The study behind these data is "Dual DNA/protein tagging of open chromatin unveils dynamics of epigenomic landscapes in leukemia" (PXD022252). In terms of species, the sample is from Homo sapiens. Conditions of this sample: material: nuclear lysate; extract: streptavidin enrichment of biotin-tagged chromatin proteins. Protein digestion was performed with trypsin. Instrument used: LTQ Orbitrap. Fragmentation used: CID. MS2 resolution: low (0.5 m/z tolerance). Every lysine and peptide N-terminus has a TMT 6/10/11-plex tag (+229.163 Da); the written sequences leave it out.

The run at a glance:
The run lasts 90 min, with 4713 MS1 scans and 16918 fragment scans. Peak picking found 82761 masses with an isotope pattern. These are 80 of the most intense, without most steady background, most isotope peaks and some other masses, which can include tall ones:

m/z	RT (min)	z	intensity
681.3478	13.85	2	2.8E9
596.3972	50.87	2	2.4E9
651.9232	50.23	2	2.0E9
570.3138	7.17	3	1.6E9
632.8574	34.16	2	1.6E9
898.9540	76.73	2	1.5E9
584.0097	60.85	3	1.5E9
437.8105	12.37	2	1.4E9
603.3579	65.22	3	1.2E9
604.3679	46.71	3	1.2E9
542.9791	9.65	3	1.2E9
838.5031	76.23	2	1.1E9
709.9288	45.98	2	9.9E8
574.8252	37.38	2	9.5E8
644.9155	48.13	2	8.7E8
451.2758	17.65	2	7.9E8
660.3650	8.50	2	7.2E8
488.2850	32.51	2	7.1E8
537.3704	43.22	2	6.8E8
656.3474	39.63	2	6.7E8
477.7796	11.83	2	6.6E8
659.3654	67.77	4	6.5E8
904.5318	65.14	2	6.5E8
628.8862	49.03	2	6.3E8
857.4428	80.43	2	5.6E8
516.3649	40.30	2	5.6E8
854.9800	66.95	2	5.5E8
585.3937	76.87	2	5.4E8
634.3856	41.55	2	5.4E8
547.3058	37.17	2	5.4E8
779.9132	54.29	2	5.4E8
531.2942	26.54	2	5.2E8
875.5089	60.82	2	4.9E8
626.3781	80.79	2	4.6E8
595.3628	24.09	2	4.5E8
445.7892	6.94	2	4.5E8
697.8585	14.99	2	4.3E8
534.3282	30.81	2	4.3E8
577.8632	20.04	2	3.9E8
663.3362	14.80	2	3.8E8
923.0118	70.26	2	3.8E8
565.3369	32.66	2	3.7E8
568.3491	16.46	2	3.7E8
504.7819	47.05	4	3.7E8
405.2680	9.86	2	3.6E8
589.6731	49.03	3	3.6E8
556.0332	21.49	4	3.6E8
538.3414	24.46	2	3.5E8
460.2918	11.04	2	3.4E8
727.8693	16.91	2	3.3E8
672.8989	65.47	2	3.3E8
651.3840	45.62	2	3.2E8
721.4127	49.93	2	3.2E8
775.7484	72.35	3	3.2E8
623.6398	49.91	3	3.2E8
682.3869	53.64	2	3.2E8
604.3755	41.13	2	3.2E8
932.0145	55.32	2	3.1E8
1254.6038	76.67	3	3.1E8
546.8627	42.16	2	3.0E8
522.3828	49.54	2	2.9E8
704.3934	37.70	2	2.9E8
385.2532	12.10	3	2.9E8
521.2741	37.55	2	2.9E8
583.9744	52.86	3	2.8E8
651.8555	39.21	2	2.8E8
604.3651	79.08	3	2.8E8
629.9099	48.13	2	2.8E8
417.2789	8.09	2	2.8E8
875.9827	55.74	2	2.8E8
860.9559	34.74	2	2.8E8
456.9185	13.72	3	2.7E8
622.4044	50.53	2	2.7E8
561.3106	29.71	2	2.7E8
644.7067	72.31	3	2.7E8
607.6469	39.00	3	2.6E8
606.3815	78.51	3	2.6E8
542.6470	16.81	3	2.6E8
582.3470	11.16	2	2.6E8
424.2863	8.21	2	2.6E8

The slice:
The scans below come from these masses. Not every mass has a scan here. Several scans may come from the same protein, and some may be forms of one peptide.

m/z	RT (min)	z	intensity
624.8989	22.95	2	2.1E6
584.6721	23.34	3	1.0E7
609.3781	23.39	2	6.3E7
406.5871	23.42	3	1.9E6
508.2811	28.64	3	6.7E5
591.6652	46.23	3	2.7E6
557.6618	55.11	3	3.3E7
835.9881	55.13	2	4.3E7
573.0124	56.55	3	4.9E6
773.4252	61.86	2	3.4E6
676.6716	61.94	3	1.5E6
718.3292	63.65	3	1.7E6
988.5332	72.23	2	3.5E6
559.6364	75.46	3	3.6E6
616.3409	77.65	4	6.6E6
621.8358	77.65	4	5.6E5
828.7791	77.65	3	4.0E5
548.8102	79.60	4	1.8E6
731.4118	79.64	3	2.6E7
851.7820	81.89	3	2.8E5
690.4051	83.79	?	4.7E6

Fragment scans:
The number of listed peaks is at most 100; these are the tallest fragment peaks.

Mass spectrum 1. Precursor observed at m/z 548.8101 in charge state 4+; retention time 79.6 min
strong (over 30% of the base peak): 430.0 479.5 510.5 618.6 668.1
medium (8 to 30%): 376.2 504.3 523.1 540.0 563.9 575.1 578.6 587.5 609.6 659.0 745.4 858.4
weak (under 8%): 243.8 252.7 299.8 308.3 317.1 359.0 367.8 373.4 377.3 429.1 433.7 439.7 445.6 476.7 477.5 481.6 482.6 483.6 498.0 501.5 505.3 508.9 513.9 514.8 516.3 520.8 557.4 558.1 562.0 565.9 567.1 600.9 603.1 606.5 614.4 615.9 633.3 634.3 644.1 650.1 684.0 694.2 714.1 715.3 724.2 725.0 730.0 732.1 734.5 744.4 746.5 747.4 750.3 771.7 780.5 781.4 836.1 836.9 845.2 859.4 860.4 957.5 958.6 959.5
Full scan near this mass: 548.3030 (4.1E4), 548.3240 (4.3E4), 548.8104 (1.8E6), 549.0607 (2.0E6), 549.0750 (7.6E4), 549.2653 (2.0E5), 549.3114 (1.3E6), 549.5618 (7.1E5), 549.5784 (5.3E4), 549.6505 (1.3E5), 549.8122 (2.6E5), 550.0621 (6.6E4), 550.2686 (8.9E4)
Best candidate: LLSAMLVSEGDLTEQK
Certainty: high
Also possible: -
Protein: Sister chromatid cohesion protein PDS5 homolog A (PDS5A, Q29RF7)
Peak assignments: 317.1 [y3(2+)], 376.2 [y1], 377.3 [y1+i], 430.0 [b6(2+)], 479.5 [b7(2+)], 504.3 [y2], 505.3 [y2+i], 510.5 [y7(2+)], 523.1 [b8(2+)], 575.1 [y8(2+)], 587.5 [b9(2+)], 614.4 [b4], 615.9 [b10(2+)], 618.6 [y9(2+)], 633.3 [y3], 634.3 [y3+i], 659.0 [y10-H2O(2+)], 668.1 [y10(2+)], 730.0 [b12(2+)], 745.4 [b5], 746.5 [b5+i], 780.5 [b13(2+)], 858.4 [b6], 859.4 [b6+i], 957.5 [b7], 958.6 [b7+i]

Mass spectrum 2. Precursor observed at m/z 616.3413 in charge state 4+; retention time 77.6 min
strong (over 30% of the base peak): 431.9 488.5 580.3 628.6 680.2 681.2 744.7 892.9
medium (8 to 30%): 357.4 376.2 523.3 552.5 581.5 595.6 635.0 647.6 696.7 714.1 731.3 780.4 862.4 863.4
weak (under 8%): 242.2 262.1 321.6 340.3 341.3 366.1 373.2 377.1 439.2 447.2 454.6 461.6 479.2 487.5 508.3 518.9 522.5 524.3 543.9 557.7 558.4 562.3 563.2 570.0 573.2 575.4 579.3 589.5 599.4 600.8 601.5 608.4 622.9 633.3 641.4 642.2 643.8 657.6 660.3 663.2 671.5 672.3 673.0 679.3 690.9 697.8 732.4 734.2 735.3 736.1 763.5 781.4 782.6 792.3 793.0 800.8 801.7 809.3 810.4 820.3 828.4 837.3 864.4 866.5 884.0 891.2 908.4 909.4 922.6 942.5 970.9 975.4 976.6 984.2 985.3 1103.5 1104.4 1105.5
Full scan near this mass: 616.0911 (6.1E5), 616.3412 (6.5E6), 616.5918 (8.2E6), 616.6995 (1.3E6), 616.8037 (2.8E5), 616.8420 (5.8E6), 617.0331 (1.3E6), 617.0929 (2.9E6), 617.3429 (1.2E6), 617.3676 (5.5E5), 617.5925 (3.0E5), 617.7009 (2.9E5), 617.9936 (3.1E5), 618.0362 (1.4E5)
Best candidate: AGGSASAMLQPLLDNQVGFK
Certainty: high
Also possible: -
Protein: Proteasome subunit beta type-1 (PSMB1, P20618)
Peak assignments: 376.2 [y1], 377.1 [y1+i], 431.9 [b8(2+)], 523.3 [y2], 524.3 [y2+i], 552.5 [b10(2+)], 562.3 [y3-H2O], 563.2 [y3-H2O+i], 580.3 [y3], 600.8 [b11(2+)], 680.2 [y10(2+)], 714.1 [b13(2+)], 731.3 [b7], 732.4 [b7+i], 744.7 [y11(2+)], 862.4 [b8], 863.4 [b8+i], 866.5 [y13(2+)], 892.9 [b16(2+)], 975.4 [b9], 1103.5 [b10], 1104.4 [b10+i]

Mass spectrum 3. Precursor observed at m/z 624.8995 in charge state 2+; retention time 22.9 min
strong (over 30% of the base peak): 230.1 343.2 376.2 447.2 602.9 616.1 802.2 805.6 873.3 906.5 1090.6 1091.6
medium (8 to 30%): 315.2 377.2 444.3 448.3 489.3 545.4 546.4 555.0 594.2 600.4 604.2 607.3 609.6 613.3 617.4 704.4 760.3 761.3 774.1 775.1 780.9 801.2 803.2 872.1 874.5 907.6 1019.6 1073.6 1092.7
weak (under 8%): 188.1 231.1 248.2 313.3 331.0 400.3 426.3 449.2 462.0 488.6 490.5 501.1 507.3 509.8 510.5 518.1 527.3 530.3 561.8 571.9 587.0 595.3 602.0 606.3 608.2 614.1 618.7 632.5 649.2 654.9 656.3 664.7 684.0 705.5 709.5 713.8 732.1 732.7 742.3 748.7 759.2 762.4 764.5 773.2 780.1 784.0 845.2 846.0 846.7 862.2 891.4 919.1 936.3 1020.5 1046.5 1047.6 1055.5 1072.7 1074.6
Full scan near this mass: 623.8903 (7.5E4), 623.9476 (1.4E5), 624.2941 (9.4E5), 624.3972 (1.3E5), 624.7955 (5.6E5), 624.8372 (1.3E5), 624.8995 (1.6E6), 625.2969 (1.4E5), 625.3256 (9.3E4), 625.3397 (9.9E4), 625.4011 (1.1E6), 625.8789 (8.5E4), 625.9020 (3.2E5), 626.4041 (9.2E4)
Best candidate: LTTSQLK
Certainty: high
Also possible: -
Protein: Coiled-coil domain-containing protein 82 (CCDC82, Q8N4S0)
Peak assignments: 315.2 [a1], 343.2 [b1], 376.2 [y1], 377.2 [y1+i], 426.3 [b2-H2O], 444.3 [b2], 489.3 [y2], 490.5 [y2+i], 527.3 [b3-H2O], 545.4 [b3], 600.4 [y3-NH3], 616.1 [parent-H2O(2+)], 617.4 [y3], 632.5 [b4], 704.4 [y4], 705.5 [y4+i], 742.3 [b5-H2O], 760.3 [b5], 761.3 [b5+i], 805.6 [y5], 906.5 [y6], 907.6 [y6+i]

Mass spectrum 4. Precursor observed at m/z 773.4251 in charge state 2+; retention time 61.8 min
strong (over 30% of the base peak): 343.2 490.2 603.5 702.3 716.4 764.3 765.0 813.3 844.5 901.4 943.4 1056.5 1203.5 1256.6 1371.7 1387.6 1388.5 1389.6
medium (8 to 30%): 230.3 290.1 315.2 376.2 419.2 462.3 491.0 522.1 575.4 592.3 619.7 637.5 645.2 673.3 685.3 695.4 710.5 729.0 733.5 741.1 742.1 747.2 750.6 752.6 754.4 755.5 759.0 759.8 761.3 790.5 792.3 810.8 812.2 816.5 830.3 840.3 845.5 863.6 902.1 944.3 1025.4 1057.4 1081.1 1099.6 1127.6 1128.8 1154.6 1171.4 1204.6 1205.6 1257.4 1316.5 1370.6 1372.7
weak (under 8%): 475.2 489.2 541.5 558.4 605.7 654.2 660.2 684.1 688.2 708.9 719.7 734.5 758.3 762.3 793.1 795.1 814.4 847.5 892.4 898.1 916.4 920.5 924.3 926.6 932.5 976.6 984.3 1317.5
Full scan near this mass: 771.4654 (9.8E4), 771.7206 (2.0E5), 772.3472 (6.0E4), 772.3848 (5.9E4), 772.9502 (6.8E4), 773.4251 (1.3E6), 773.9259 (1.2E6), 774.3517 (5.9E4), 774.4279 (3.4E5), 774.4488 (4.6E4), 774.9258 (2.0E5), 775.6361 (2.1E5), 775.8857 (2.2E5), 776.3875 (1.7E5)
Best candidate: LFILQGPEEDR
Certainty: high
Also possible: -
Protein: Kanadaptin (SLC4A1AP, Q9BWU0)
Peak assignments: 290.1 [y2], 315.2 [a1], 343.2 [b1], 419.2 [y3], 462.3 [a2], 490.2 [b2], 575.4 [a3], 603.5 [b3], 645.2 [y5], 702.3 [y6], 716.4 [b4], 764.3 [parent-H2O(2+)], 813.3 [y7-NH3], 814.4 [y7-NH3+i], 816.5 [a5], 830.3 [y7], 844.5 [b5], 845.5 [b5+i], 901.4 [b6], 943.4 [y8], 944.3 [y8+i], 1056.5 [y9], 1057.4 [y9+i], 1099.6 [a8], 1127.6 [b8], 1128.8 [b8+i], 1203.5 [y10], 1204.6 [y10+i], 1256.6 [b9], 1257.4 [b9+i], 1371.7 [b10], 1372.7 [b10+i]

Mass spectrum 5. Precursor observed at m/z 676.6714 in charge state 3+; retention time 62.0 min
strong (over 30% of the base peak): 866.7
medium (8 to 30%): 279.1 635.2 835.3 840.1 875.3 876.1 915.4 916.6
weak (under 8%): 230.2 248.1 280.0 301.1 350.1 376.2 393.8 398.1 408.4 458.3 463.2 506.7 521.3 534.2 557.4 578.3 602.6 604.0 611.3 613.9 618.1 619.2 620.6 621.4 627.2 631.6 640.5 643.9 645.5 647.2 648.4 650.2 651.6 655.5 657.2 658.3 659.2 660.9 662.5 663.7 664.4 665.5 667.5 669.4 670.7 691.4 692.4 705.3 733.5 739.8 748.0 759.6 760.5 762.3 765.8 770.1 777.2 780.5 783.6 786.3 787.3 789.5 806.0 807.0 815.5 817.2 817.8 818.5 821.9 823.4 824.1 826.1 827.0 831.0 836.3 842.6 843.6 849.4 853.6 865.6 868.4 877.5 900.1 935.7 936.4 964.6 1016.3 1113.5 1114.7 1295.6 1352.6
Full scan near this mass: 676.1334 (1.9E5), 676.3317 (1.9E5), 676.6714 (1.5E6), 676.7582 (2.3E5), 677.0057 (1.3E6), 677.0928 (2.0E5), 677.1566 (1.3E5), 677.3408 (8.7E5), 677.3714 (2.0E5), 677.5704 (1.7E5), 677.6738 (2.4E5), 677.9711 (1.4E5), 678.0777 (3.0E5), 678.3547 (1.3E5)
Best candidate: APPYQEPPWGGPATAPY
Certainty: fairly high
Also possible: -
Protein: Kanadaptin (SLC4A1AP, Q9BWU0)
Peak assignments: 279.1 [y2], 301.1 [b1], 350.1 [y3], 786.3 [b5], 787.3 [b5+i], 789.5 [b13(2+)], 840.1 [b14(2+)], 866.7 [b15-H2O(2+)], 875.3 [b15(2+)], 915.4 [b6], 916.6 [b6+i], 1113.5 [y11], 1114.7 [y11+i]

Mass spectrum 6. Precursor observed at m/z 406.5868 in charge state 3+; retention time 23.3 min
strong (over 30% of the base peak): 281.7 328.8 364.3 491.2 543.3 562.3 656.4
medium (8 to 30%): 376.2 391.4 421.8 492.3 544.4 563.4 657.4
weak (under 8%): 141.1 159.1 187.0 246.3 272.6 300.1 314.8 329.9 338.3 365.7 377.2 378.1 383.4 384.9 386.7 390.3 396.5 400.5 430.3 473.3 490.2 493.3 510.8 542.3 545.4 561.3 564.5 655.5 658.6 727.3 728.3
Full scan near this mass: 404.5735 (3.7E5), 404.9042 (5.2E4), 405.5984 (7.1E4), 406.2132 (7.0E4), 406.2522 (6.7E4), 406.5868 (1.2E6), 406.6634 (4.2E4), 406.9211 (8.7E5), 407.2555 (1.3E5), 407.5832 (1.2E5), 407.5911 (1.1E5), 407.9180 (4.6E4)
Best candidate: AEIIADK
Certainty: high
Also possible: -
Protein: Heterogeneous nuclear ribonucleoprotein A0 (HNRNPA0, Q13151)
Peak assignments: 246.3 [y2(2+)], 281.7 [y3(2+)], 328.8 [b4(2+)], 338.3 [y4(2+)], 364.3 [b5(2+)], 376.2 [y1], 377.2 [y1+i], 421.8 [b6(2+)], 430.3 [b2], 491.2 [y2], 492.3 [y2+i], 543.3 [b3], 544.4 [b3+i], 562.3 [y3], 563.4 [y3+i], 656.4 [b4], 657.4 [b4+i], 727.3 [b5], 728.3 [b5+i]

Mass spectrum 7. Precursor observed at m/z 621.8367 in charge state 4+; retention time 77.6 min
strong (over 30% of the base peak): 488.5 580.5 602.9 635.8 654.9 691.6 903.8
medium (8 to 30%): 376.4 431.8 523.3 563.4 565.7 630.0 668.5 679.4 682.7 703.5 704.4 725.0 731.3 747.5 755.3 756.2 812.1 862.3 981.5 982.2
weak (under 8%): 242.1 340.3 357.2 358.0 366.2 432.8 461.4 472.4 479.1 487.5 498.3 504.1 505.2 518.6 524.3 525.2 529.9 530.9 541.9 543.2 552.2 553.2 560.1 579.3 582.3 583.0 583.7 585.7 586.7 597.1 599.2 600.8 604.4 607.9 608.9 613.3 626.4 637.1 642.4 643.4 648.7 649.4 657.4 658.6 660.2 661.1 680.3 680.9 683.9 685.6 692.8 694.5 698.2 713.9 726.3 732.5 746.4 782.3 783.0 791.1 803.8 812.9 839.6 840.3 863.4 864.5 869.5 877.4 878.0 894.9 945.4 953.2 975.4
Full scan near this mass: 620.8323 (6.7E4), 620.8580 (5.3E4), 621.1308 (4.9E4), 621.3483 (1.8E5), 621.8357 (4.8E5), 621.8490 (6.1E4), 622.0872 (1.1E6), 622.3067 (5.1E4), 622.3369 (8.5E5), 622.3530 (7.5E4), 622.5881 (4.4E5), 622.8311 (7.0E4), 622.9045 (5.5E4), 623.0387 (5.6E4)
Relative to scan 2, the neutral mass is about 21.98 Da heavier. The peaks in common include scan 2's b7, b8, b8(2+), b9, y2 and y3. Moved by the same mass, divided by the ion's charge: that scan's b16(2+) to 903.8, y10(2+) to 691.6, y11(2+) to 755.3, y13(2+) to 877.4.
Best candidate: AGGSASAMLQPLLDNQVGFK plus a sodium ion in place of a proton (+21.982 Da), site not determined
Certainty: fairly high
Also possible: -
Protein: Proteasome subunit beta type-1 (PSMB1, P20618)
Peak assignments: 431.8 [b8(2+)], 488.5 [b9(2+)], 523.3 [y2], 524.3 [y2+i], 580.5 [y3], 660.2 [b6], 679.4 [y4], 691.6 [y10(2+)], 731.3 [b7], 732.5 [b7+i], 755.3 [y11(2+)], 812.1 [y12(2+)], 862.3 [b8], 863.4 [b8+i], 877.4 [y13(2+)], 903.8 [b16(2+)], 975.4 [b9], 981.5 [b18(2+)]

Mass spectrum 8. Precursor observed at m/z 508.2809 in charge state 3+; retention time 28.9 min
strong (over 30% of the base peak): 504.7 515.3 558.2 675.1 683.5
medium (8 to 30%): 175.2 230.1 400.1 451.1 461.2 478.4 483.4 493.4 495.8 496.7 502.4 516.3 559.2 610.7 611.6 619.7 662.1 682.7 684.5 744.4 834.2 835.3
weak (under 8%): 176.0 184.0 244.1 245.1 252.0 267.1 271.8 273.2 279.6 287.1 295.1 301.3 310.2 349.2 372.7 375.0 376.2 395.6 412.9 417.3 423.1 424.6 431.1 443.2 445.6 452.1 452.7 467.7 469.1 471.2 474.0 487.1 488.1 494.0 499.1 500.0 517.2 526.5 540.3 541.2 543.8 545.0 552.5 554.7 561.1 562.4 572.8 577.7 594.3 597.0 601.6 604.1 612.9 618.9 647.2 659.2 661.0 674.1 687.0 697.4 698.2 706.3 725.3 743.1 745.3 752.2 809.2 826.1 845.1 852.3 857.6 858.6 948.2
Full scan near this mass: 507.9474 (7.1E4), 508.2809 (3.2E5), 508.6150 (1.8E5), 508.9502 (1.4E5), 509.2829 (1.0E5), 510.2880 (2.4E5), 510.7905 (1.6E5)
Best candidate: AVDFFRPSAQR
Certainty: high
Also possible: -
Protein: ATP-dependent RNA helicase DDX50 (DDX50, Q9BQ39)
Peak assignments: 175.2 [y1], 273.2 [a1], 301.3 [b1], 400.1 [b2], 461.2 [y4], 483.4 [b6(2+)], 495.8 [y8-H2O(2+)], 502.4 [parent-H2O(3+)], 504.7 [y8(2+)], 515.3 [b3], 516.3 [b3+i], 558.2 [y5], 559.2 [y5+i], 610.7 [b9(2+)], 662.1 [b4], 675.1 [b10(2+)]

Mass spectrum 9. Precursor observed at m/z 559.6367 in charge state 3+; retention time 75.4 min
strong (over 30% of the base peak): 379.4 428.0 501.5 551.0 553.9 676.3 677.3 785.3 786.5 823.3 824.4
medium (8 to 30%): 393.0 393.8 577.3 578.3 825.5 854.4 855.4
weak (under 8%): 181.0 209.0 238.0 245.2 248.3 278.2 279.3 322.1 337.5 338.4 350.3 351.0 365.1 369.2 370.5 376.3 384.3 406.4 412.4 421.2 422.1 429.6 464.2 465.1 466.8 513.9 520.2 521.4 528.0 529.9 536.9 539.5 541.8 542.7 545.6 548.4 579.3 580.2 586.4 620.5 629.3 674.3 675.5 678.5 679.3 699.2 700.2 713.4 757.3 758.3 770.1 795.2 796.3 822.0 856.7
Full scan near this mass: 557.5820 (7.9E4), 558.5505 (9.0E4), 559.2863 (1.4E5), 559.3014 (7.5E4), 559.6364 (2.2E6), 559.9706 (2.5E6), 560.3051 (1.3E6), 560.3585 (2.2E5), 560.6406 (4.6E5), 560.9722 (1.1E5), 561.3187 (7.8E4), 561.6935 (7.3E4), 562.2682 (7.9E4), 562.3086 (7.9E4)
Best candidate: SFPDFPT[-18.0106]PGVVFR
Certainty: fairly high
Also possible: -
Protein: Adenine phosphoribosyltransferase (APRT, P07741)
Peak assignments: 322.1 [y2], 379.4 [y7(2+)], 421.2 [y3], 422.1 [y3+i], 428.0 [y8(2+)], 464.2 [b2], 465.1 [b2+i], 501.5 [y9(2+)], 520.2 [y4], 551.0 [b8(2+)], 553.9 [parent-H2O(3+)], 577.3 [y5], 578.3 [y5+i], 674.3 [y6], 676.3 [b4], 677.3 [b4+i], 823.3 [b5], 824.4 [b5+i], 854.4 [y8]

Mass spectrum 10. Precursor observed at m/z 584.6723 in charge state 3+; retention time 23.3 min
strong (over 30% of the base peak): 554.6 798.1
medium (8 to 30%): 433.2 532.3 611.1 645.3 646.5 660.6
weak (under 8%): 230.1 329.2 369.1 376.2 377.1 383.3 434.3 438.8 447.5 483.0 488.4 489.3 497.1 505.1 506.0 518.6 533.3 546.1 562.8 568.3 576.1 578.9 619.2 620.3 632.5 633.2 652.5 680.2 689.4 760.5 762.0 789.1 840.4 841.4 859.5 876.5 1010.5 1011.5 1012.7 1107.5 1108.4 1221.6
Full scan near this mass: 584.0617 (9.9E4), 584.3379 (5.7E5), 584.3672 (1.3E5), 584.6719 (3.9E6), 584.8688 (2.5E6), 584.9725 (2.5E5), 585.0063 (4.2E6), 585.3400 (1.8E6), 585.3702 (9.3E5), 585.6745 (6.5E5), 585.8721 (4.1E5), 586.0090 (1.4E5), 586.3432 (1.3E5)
Best candidate: SRYEQVDLVGK
Certainty: high
Also possible: -
Protein: ATP-dependent RNA helicase DDX50 (DDX50, Q9BQ39)
Peak assignments: 376.2 [y1], 377.1 [y1+i], 383.3 [b4(2+)], 433.2 [y2], 434.3 [y2+i], 532.3 [y3], 533.3 [y3+i], 554.6 [b7(2+)], 578.9 [parent-H2O(3+)], 611.1 [b8(2+)], 645.3 [y4], 660.6 [b9(2+)], 760.5 [y5], 859.5 [y6], 1107.5 [b7], 1108.4 [b7+i]

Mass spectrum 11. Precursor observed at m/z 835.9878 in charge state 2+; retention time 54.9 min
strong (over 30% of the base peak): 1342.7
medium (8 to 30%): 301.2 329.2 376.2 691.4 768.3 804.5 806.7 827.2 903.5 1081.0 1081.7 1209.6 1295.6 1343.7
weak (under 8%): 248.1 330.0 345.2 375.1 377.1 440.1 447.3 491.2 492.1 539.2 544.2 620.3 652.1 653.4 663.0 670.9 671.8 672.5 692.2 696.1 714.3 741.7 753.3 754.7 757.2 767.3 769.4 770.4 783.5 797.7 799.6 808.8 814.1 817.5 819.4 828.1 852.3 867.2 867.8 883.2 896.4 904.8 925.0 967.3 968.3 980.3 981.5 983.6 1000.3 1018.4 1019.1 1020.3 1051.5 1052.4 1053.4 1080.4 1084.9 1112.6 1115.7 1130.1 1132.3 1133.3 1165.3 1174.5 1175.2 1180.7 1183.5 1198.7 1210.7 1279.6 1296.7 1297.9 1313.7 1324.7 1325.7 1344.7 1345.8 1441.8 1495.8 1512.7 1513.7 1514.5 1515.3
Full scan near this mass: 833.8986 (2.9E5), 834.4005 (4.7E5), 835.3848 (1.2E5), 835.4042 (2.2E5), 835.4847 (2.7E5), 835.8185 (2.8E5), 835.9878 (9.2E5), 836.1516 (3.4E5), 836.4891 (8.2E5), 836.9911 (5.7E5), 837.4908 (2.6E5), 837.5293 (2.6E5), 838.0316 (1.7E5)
Best candidate: VPINDVLAEDK
Certainty: high
Also possible: -
Protein: Small ribosomal subunit protein mS22 (MRPS22, P82650)
Peak assignments: 301.2 [a1], 329.2 [b1], 376.2 [y1], 377.1 [y1+i], 491.2 [y2], 492.1 [y2+i], 539.2 [b3], 620.3 [y3], 653.4 [b4], 671.8 [y10(2+)], 691.4 [y4], 692.2 [y4+i], 768.3 [b5], 769.4 [b5+i], 804.5 [y5], 827.2 [parent-H2O(2+)], 903.5 [y6], 1051.5 [b8], 1052.4 [b8+i], 1180.7 [b9], 1295.6 [b10], 1296.7 [b10+i], 1342.7 [y10], 1343.7 [y10+i]

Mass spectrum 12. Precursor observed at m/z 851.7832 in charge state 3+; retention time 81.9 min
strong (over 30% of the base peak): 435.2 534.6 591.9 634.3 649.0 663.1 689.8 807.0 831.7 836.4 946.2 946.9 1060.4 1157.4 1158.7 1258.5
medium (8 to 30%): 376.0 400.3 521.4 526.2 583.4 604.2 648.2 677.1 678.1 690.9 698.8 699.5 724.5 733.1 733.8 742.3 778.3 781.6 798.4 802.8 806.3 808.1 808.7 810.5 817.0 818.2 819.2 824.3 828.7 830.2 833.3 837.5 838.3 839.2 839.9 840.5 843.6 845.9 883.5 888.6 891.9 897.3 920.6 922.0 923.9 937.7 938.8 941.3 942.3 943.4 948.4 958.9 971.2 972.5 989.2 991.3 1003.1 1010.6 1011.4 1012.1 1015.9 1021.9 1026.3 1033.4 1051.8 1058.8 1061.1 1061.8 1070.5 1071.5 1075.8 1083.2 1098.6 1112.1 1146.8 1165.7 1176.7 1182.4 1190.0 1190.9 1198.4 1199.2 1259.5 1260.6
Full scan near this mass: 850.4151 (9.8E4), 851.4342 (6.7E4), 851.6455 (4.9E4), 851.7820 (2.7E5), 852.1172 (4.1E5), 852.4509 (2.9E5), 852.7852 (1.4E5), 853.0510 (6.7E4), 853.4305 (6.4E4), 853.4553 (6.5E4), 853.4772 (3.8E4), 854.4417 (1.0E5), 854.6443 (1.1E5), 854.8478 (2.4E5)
Best candidate: TREPLLENLTSEYDLDLFR
Certainty: high
Also possible: -
Protein: Histone acetyltransferase KAT7 (KAT7, O95251)
Peak assignments: 435.2 [y3], 591.9 [b8(2+)], 663.1 [y5], 698.8 [b10(2+)], 742.3 [b11(2+)], 778.3 [y6], 807.0 [b12(2+)], 845.9 [parent-H2O(3+)], 888.6 [b13(2+)], 941.3 [y7], 946.2 [b14(2+)], 1060.4 [b16(2+)], 1070.5 [y8], 1112.1 [y18(2+)], 1157.4 [y9], 1190.0 [b18(2+)], 1258.5 [y10], 1259.5 [y10+i]

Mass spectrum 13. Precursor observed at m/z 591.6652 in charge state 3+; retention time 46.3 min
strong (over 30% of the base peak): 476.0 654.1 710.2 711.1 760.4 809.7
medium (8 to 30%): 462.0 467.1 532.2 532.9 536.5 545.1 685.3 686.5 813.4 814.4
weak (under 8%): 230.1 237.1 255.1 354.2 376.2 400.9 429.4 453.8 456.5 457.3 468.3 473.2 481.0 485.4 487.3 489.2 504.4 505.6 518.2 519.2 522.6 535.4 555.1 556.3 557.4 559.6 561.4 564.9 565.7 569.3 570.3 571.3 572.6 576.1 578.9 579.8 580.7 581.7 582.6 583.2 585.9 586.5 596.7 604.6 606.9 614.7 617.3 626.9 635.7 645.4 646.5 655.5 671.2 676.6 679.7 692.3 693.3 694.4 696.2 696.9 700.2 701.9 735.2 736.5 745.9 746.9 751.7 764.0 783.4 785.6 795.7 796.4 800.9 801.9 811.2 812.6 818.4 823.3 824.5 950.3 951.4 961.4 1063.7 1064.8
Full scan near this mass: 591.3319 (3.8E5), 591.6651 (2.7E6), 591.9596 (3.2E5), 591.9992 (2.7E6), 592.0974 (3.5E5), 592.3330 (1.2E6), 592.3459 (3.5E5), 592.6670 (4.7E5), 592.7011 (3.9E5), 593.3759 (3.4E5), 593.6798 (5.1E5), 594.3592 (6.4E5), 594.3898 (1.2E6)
Best candidate: NLVEQHIQDIVVH
Certainty: high
Also possible: -
Protein: Dolichyl-diphosphooligosaccharide--protein glycosyltransferase subunit 1 (RPN1, P04843)
Peak assignments: 255.1 [y2], 354.2 [y3], 457.3 [b2], 467.1 [y4], 476.0 [b6(2+)], 532.2 [b7(2+)], 536.5 [y9-NH3(2+)], 545.1 [y9(2+)], 556.3 [b3], 557.4 [b3+i], 654.1 [b9(2+)], 685.3 [b4], 710.2 [y6 or b10(2+)], 760.4 [b11(2+)], 809.7 [b12(2+)], 813.4 [b5], 814.4 [b5+i], 823.3 [y7], 950.3 [b6], 951.4 [b6+i]

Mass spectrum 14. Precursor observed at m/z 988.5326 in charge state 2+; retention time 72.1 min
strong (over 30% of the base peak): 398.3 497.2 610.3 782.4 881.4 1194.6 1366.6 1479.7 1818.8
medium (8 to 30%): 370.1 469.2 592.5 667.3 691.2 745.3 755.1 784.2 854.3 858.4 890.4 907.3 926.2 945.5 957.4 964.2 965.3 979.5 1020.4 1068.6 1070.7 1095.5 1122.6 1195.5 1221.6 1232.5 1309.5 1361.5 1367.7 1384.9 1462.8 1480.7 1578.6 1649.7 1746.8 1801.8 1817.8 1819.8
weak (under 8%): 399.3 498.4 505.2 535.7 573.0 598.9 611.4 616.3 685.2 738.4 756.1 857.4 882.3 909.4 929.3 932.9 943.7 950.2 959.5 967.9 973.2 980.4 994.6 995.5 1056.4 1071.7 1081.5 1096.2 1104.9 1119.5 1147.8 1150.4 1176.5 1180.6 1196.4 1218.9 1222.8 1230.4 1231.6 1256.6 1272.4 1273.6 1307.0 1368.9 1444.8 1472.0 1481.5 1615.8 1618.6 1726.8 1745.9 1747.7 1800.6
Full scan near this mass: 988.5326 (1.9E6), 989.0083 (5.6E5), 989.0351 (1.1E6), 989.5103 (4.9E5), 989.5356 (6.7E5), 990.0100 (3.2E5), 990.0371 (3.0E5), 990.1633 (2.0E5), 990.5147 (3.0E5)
Best candidate: PAVIGDVLQVYSGSEGR
Certainty: high
Also possible: -
Protein: ATP-dependent RNA helicase DDX50 (DDX50, Q9BQ39)
Peak assignments: 370.1 [a2], 398.3 [b2], 399.3 [b2+i], 469.2 [a3], 497.2 [b3], 498.4 [b3+i], 505.2 [y5], 610.3 [b4], 611.4 [b4+i], 667.3 [b5], 755.1 [y7], 756.1 [y7+i], 782.4 [b6], 854.3 [y8], 881.4 [b7], 882.3 [b7+i], 965.3 [y9-NH3], 979.5 [parent-H2O(2+)], 994.6 [b8], 1095.5 [y10], 1122.6 [b9], 1176.5 [y11-H2O], 1194.6 [y11], 1195.5 [y11+i], 1221.6 [b10], 1222.8 [b10+i], 1309.5 [y12], 1366.6 [y13], 1479.7 [y14], 1480.7 [y14+i], 1578.6 [y15], 1615.8 [b14], 1649.7 [y16], 1726.8 [b15-H2O]

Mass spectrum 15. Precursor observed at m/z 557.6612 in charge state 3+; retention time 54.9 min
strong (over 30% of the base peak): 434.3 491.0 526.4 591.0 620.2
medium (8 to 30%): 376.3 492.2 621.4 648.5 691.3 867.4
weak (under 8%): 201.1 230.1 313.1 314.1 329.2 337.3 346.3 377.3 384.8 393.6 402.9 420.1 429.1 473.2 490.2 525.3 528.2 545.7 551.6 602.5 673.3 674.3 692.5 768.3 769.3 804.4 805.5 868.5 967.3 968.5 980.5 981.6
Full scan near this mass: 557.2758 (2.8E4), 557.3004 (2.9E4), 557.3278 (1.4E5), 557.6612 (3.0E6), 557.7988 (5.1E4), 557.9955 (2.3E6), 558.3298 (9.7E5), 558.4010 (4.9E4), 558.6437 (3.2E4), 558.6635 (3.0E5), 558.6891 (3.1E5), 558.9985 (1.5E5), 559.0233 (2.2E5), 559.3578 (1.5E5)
Same neutral mass as scan 11, in a different charge state and at about the same time. Shared peaks include that scan's b1, b5, y1, y3, y4 and y5.
Best candidate: VPINDVLAEDK
Certainty: high
Also possible: -
Protein: Small ribosomal subunit protein mS22 (MRPS22, P82650)
Peak assignments: 329.2 [b1], 346.3 [y4(2+)], 376.3 [y1], 377.3 [y1+i], 384.8 [b5(2+)], 393.6 [y5-H2O(2+)], 402.9 [y5(2+)], 434.3 [b6(2+)], 473.2 [y2-H2O], 491.0 [b7(2+)], 526.4 [b8(2+)], 591.0 [b9(2+)], 620.2 [y3], 621.4 [y3+i], 648.5 [b10(2+)], 673.3 [y4-H2O], 674.3 [y4-H2O+i], 691.3 [y4], 692.5 [y4+i], 768.3 [b5], 769.3 [b5+i], 804.4 [y5], 805.5 [y5+i], 867.4 [b6], 868.5 [b6+i], 980.5 [b7], 981.6 [b7+i]

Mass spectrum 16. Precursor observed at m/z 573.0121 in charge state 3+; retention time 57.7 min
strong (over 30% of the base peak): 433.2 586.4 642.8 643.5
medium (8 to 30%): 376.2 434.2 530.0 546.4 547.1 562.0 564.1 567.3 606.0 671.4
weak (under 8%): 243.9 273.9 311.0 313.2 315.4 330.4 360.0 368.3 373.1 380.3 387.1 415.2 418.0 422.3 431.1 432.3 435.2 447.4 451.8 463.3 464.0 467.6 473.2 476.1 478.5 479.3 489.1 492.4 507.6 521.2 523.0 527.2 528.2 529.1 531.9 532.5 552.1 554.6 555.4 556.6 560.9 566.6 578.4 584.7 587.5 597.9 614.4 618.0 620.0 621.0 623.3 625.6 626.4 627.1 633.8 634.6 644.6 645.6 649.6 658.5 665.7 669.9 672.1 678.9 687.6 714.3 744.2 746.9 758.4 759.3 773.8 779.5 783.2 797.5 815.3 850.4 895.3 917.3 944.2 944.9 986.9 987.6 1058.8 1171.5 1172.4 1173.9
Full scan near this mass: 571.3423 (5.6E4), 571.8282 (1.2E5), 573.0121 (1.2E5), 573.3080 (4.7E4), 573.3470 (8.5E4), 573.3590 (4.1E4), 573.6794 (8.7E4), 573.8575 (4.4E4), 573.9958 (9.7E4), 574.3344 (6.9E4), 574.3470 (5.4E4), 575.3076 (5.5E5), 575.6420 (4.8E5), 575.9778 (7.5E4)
Best candidate: SDQVITAINGIK
Certainty: fairly high
Also possible: SDQVITAINIGK (very low)
Protein: Polyribonucleotide nucleotidyltransferase 1, mitochondrial (PNPT1, Q8TCS8)
Peak assignments under the best match: 376.2 [y1], 530.0 [y8(2+)], 546.4 [y3], 567.3 [parent-H2O(3+)], 586.4 [b9(2+)], 606.0 [b10-H2O(2+)], 643.5 [y10(2+)], 671.4 [b11(2+)], 1171.5 [b9], 1172.4 [b9+i]

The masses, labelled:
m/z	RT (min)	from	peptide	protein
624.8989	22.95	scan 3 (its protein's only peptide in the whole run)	LTTSQLK	CCDC82 (rests on one peptide)
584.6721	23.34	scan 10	SRYEQVDLVGK	DDX50
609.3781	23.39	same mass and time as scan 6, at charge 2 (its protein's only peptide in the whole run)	AEIIADK	HNRNPA0 (rests on one peptide)
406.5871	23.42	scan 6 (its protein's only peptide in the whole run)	AEIIADK	HNRNPA0 (rests on one peptide)
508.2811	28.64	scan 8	AVDFFRPSAQR	DDX50
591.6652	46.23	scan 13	NLVEQHIQDIVVH	RPN1
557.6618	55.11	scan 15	VPINDVLAEDK	MRPS22
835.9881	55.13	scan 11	VPINDVLAEDK	MRPS22
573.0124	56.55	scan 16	SDQVITAINGIK	PNPT1
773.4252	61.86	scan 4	LFILQGPEEDR	SLC4A1AP
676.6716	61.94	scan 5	APPYQEPPWGGPATAPY	SLC4A1AP
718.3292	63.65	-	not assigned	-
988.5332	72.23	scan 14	PAVIGDVLQVYSGSEGR	DDX50
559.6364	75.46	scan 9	SFPDFPT[-18.0106]PGVVFR	APRT
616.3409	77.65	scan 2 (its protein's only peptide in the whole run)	AGGSASAMLQPLLDNQVGFK	PSMB1 (rests on one peptide)
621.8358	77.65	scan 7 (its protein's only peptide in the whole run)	AGGSASAMLQPLLDNQVGFK and a sodium ion in place of a proton (+21.982 Da), position not fixed by the fragments	PSMB1 (rests on one peptide)
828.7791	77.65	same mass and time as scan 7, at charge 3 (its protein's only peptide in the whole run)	AGGSASAMLQPLLDNQVGFK + a sodium ion in place of a proton (+21.982 Da) (site open)	PSMB1 (rests on one peptide)
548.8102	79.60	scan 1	LLSAMLVSEGDLTEQK	PDS5A
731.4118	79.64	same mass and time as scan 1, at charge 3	LLSAMLVSEGDLTEQK	PDS5A
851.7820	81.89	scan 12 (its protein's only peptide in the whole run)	TREPLLENLTSEYDLDLFR	KAT7 (rests on one peptide)
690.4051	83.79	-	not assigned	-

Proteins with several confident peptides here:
- Scans 4 and 5: 2 peptides of Kanadaptin (SLC4A1AP, Q9BWU0). These scans cover residues 97-113 and 217-227 of its 742 residues.
- Scans 8, 10 and 14: 3 peptides of ATP-dependent RNA helicase DDX50 (DDX50, Q9BQ39). These scans cover residues 343-353, 375-391 and 541-551 of its 737 residues.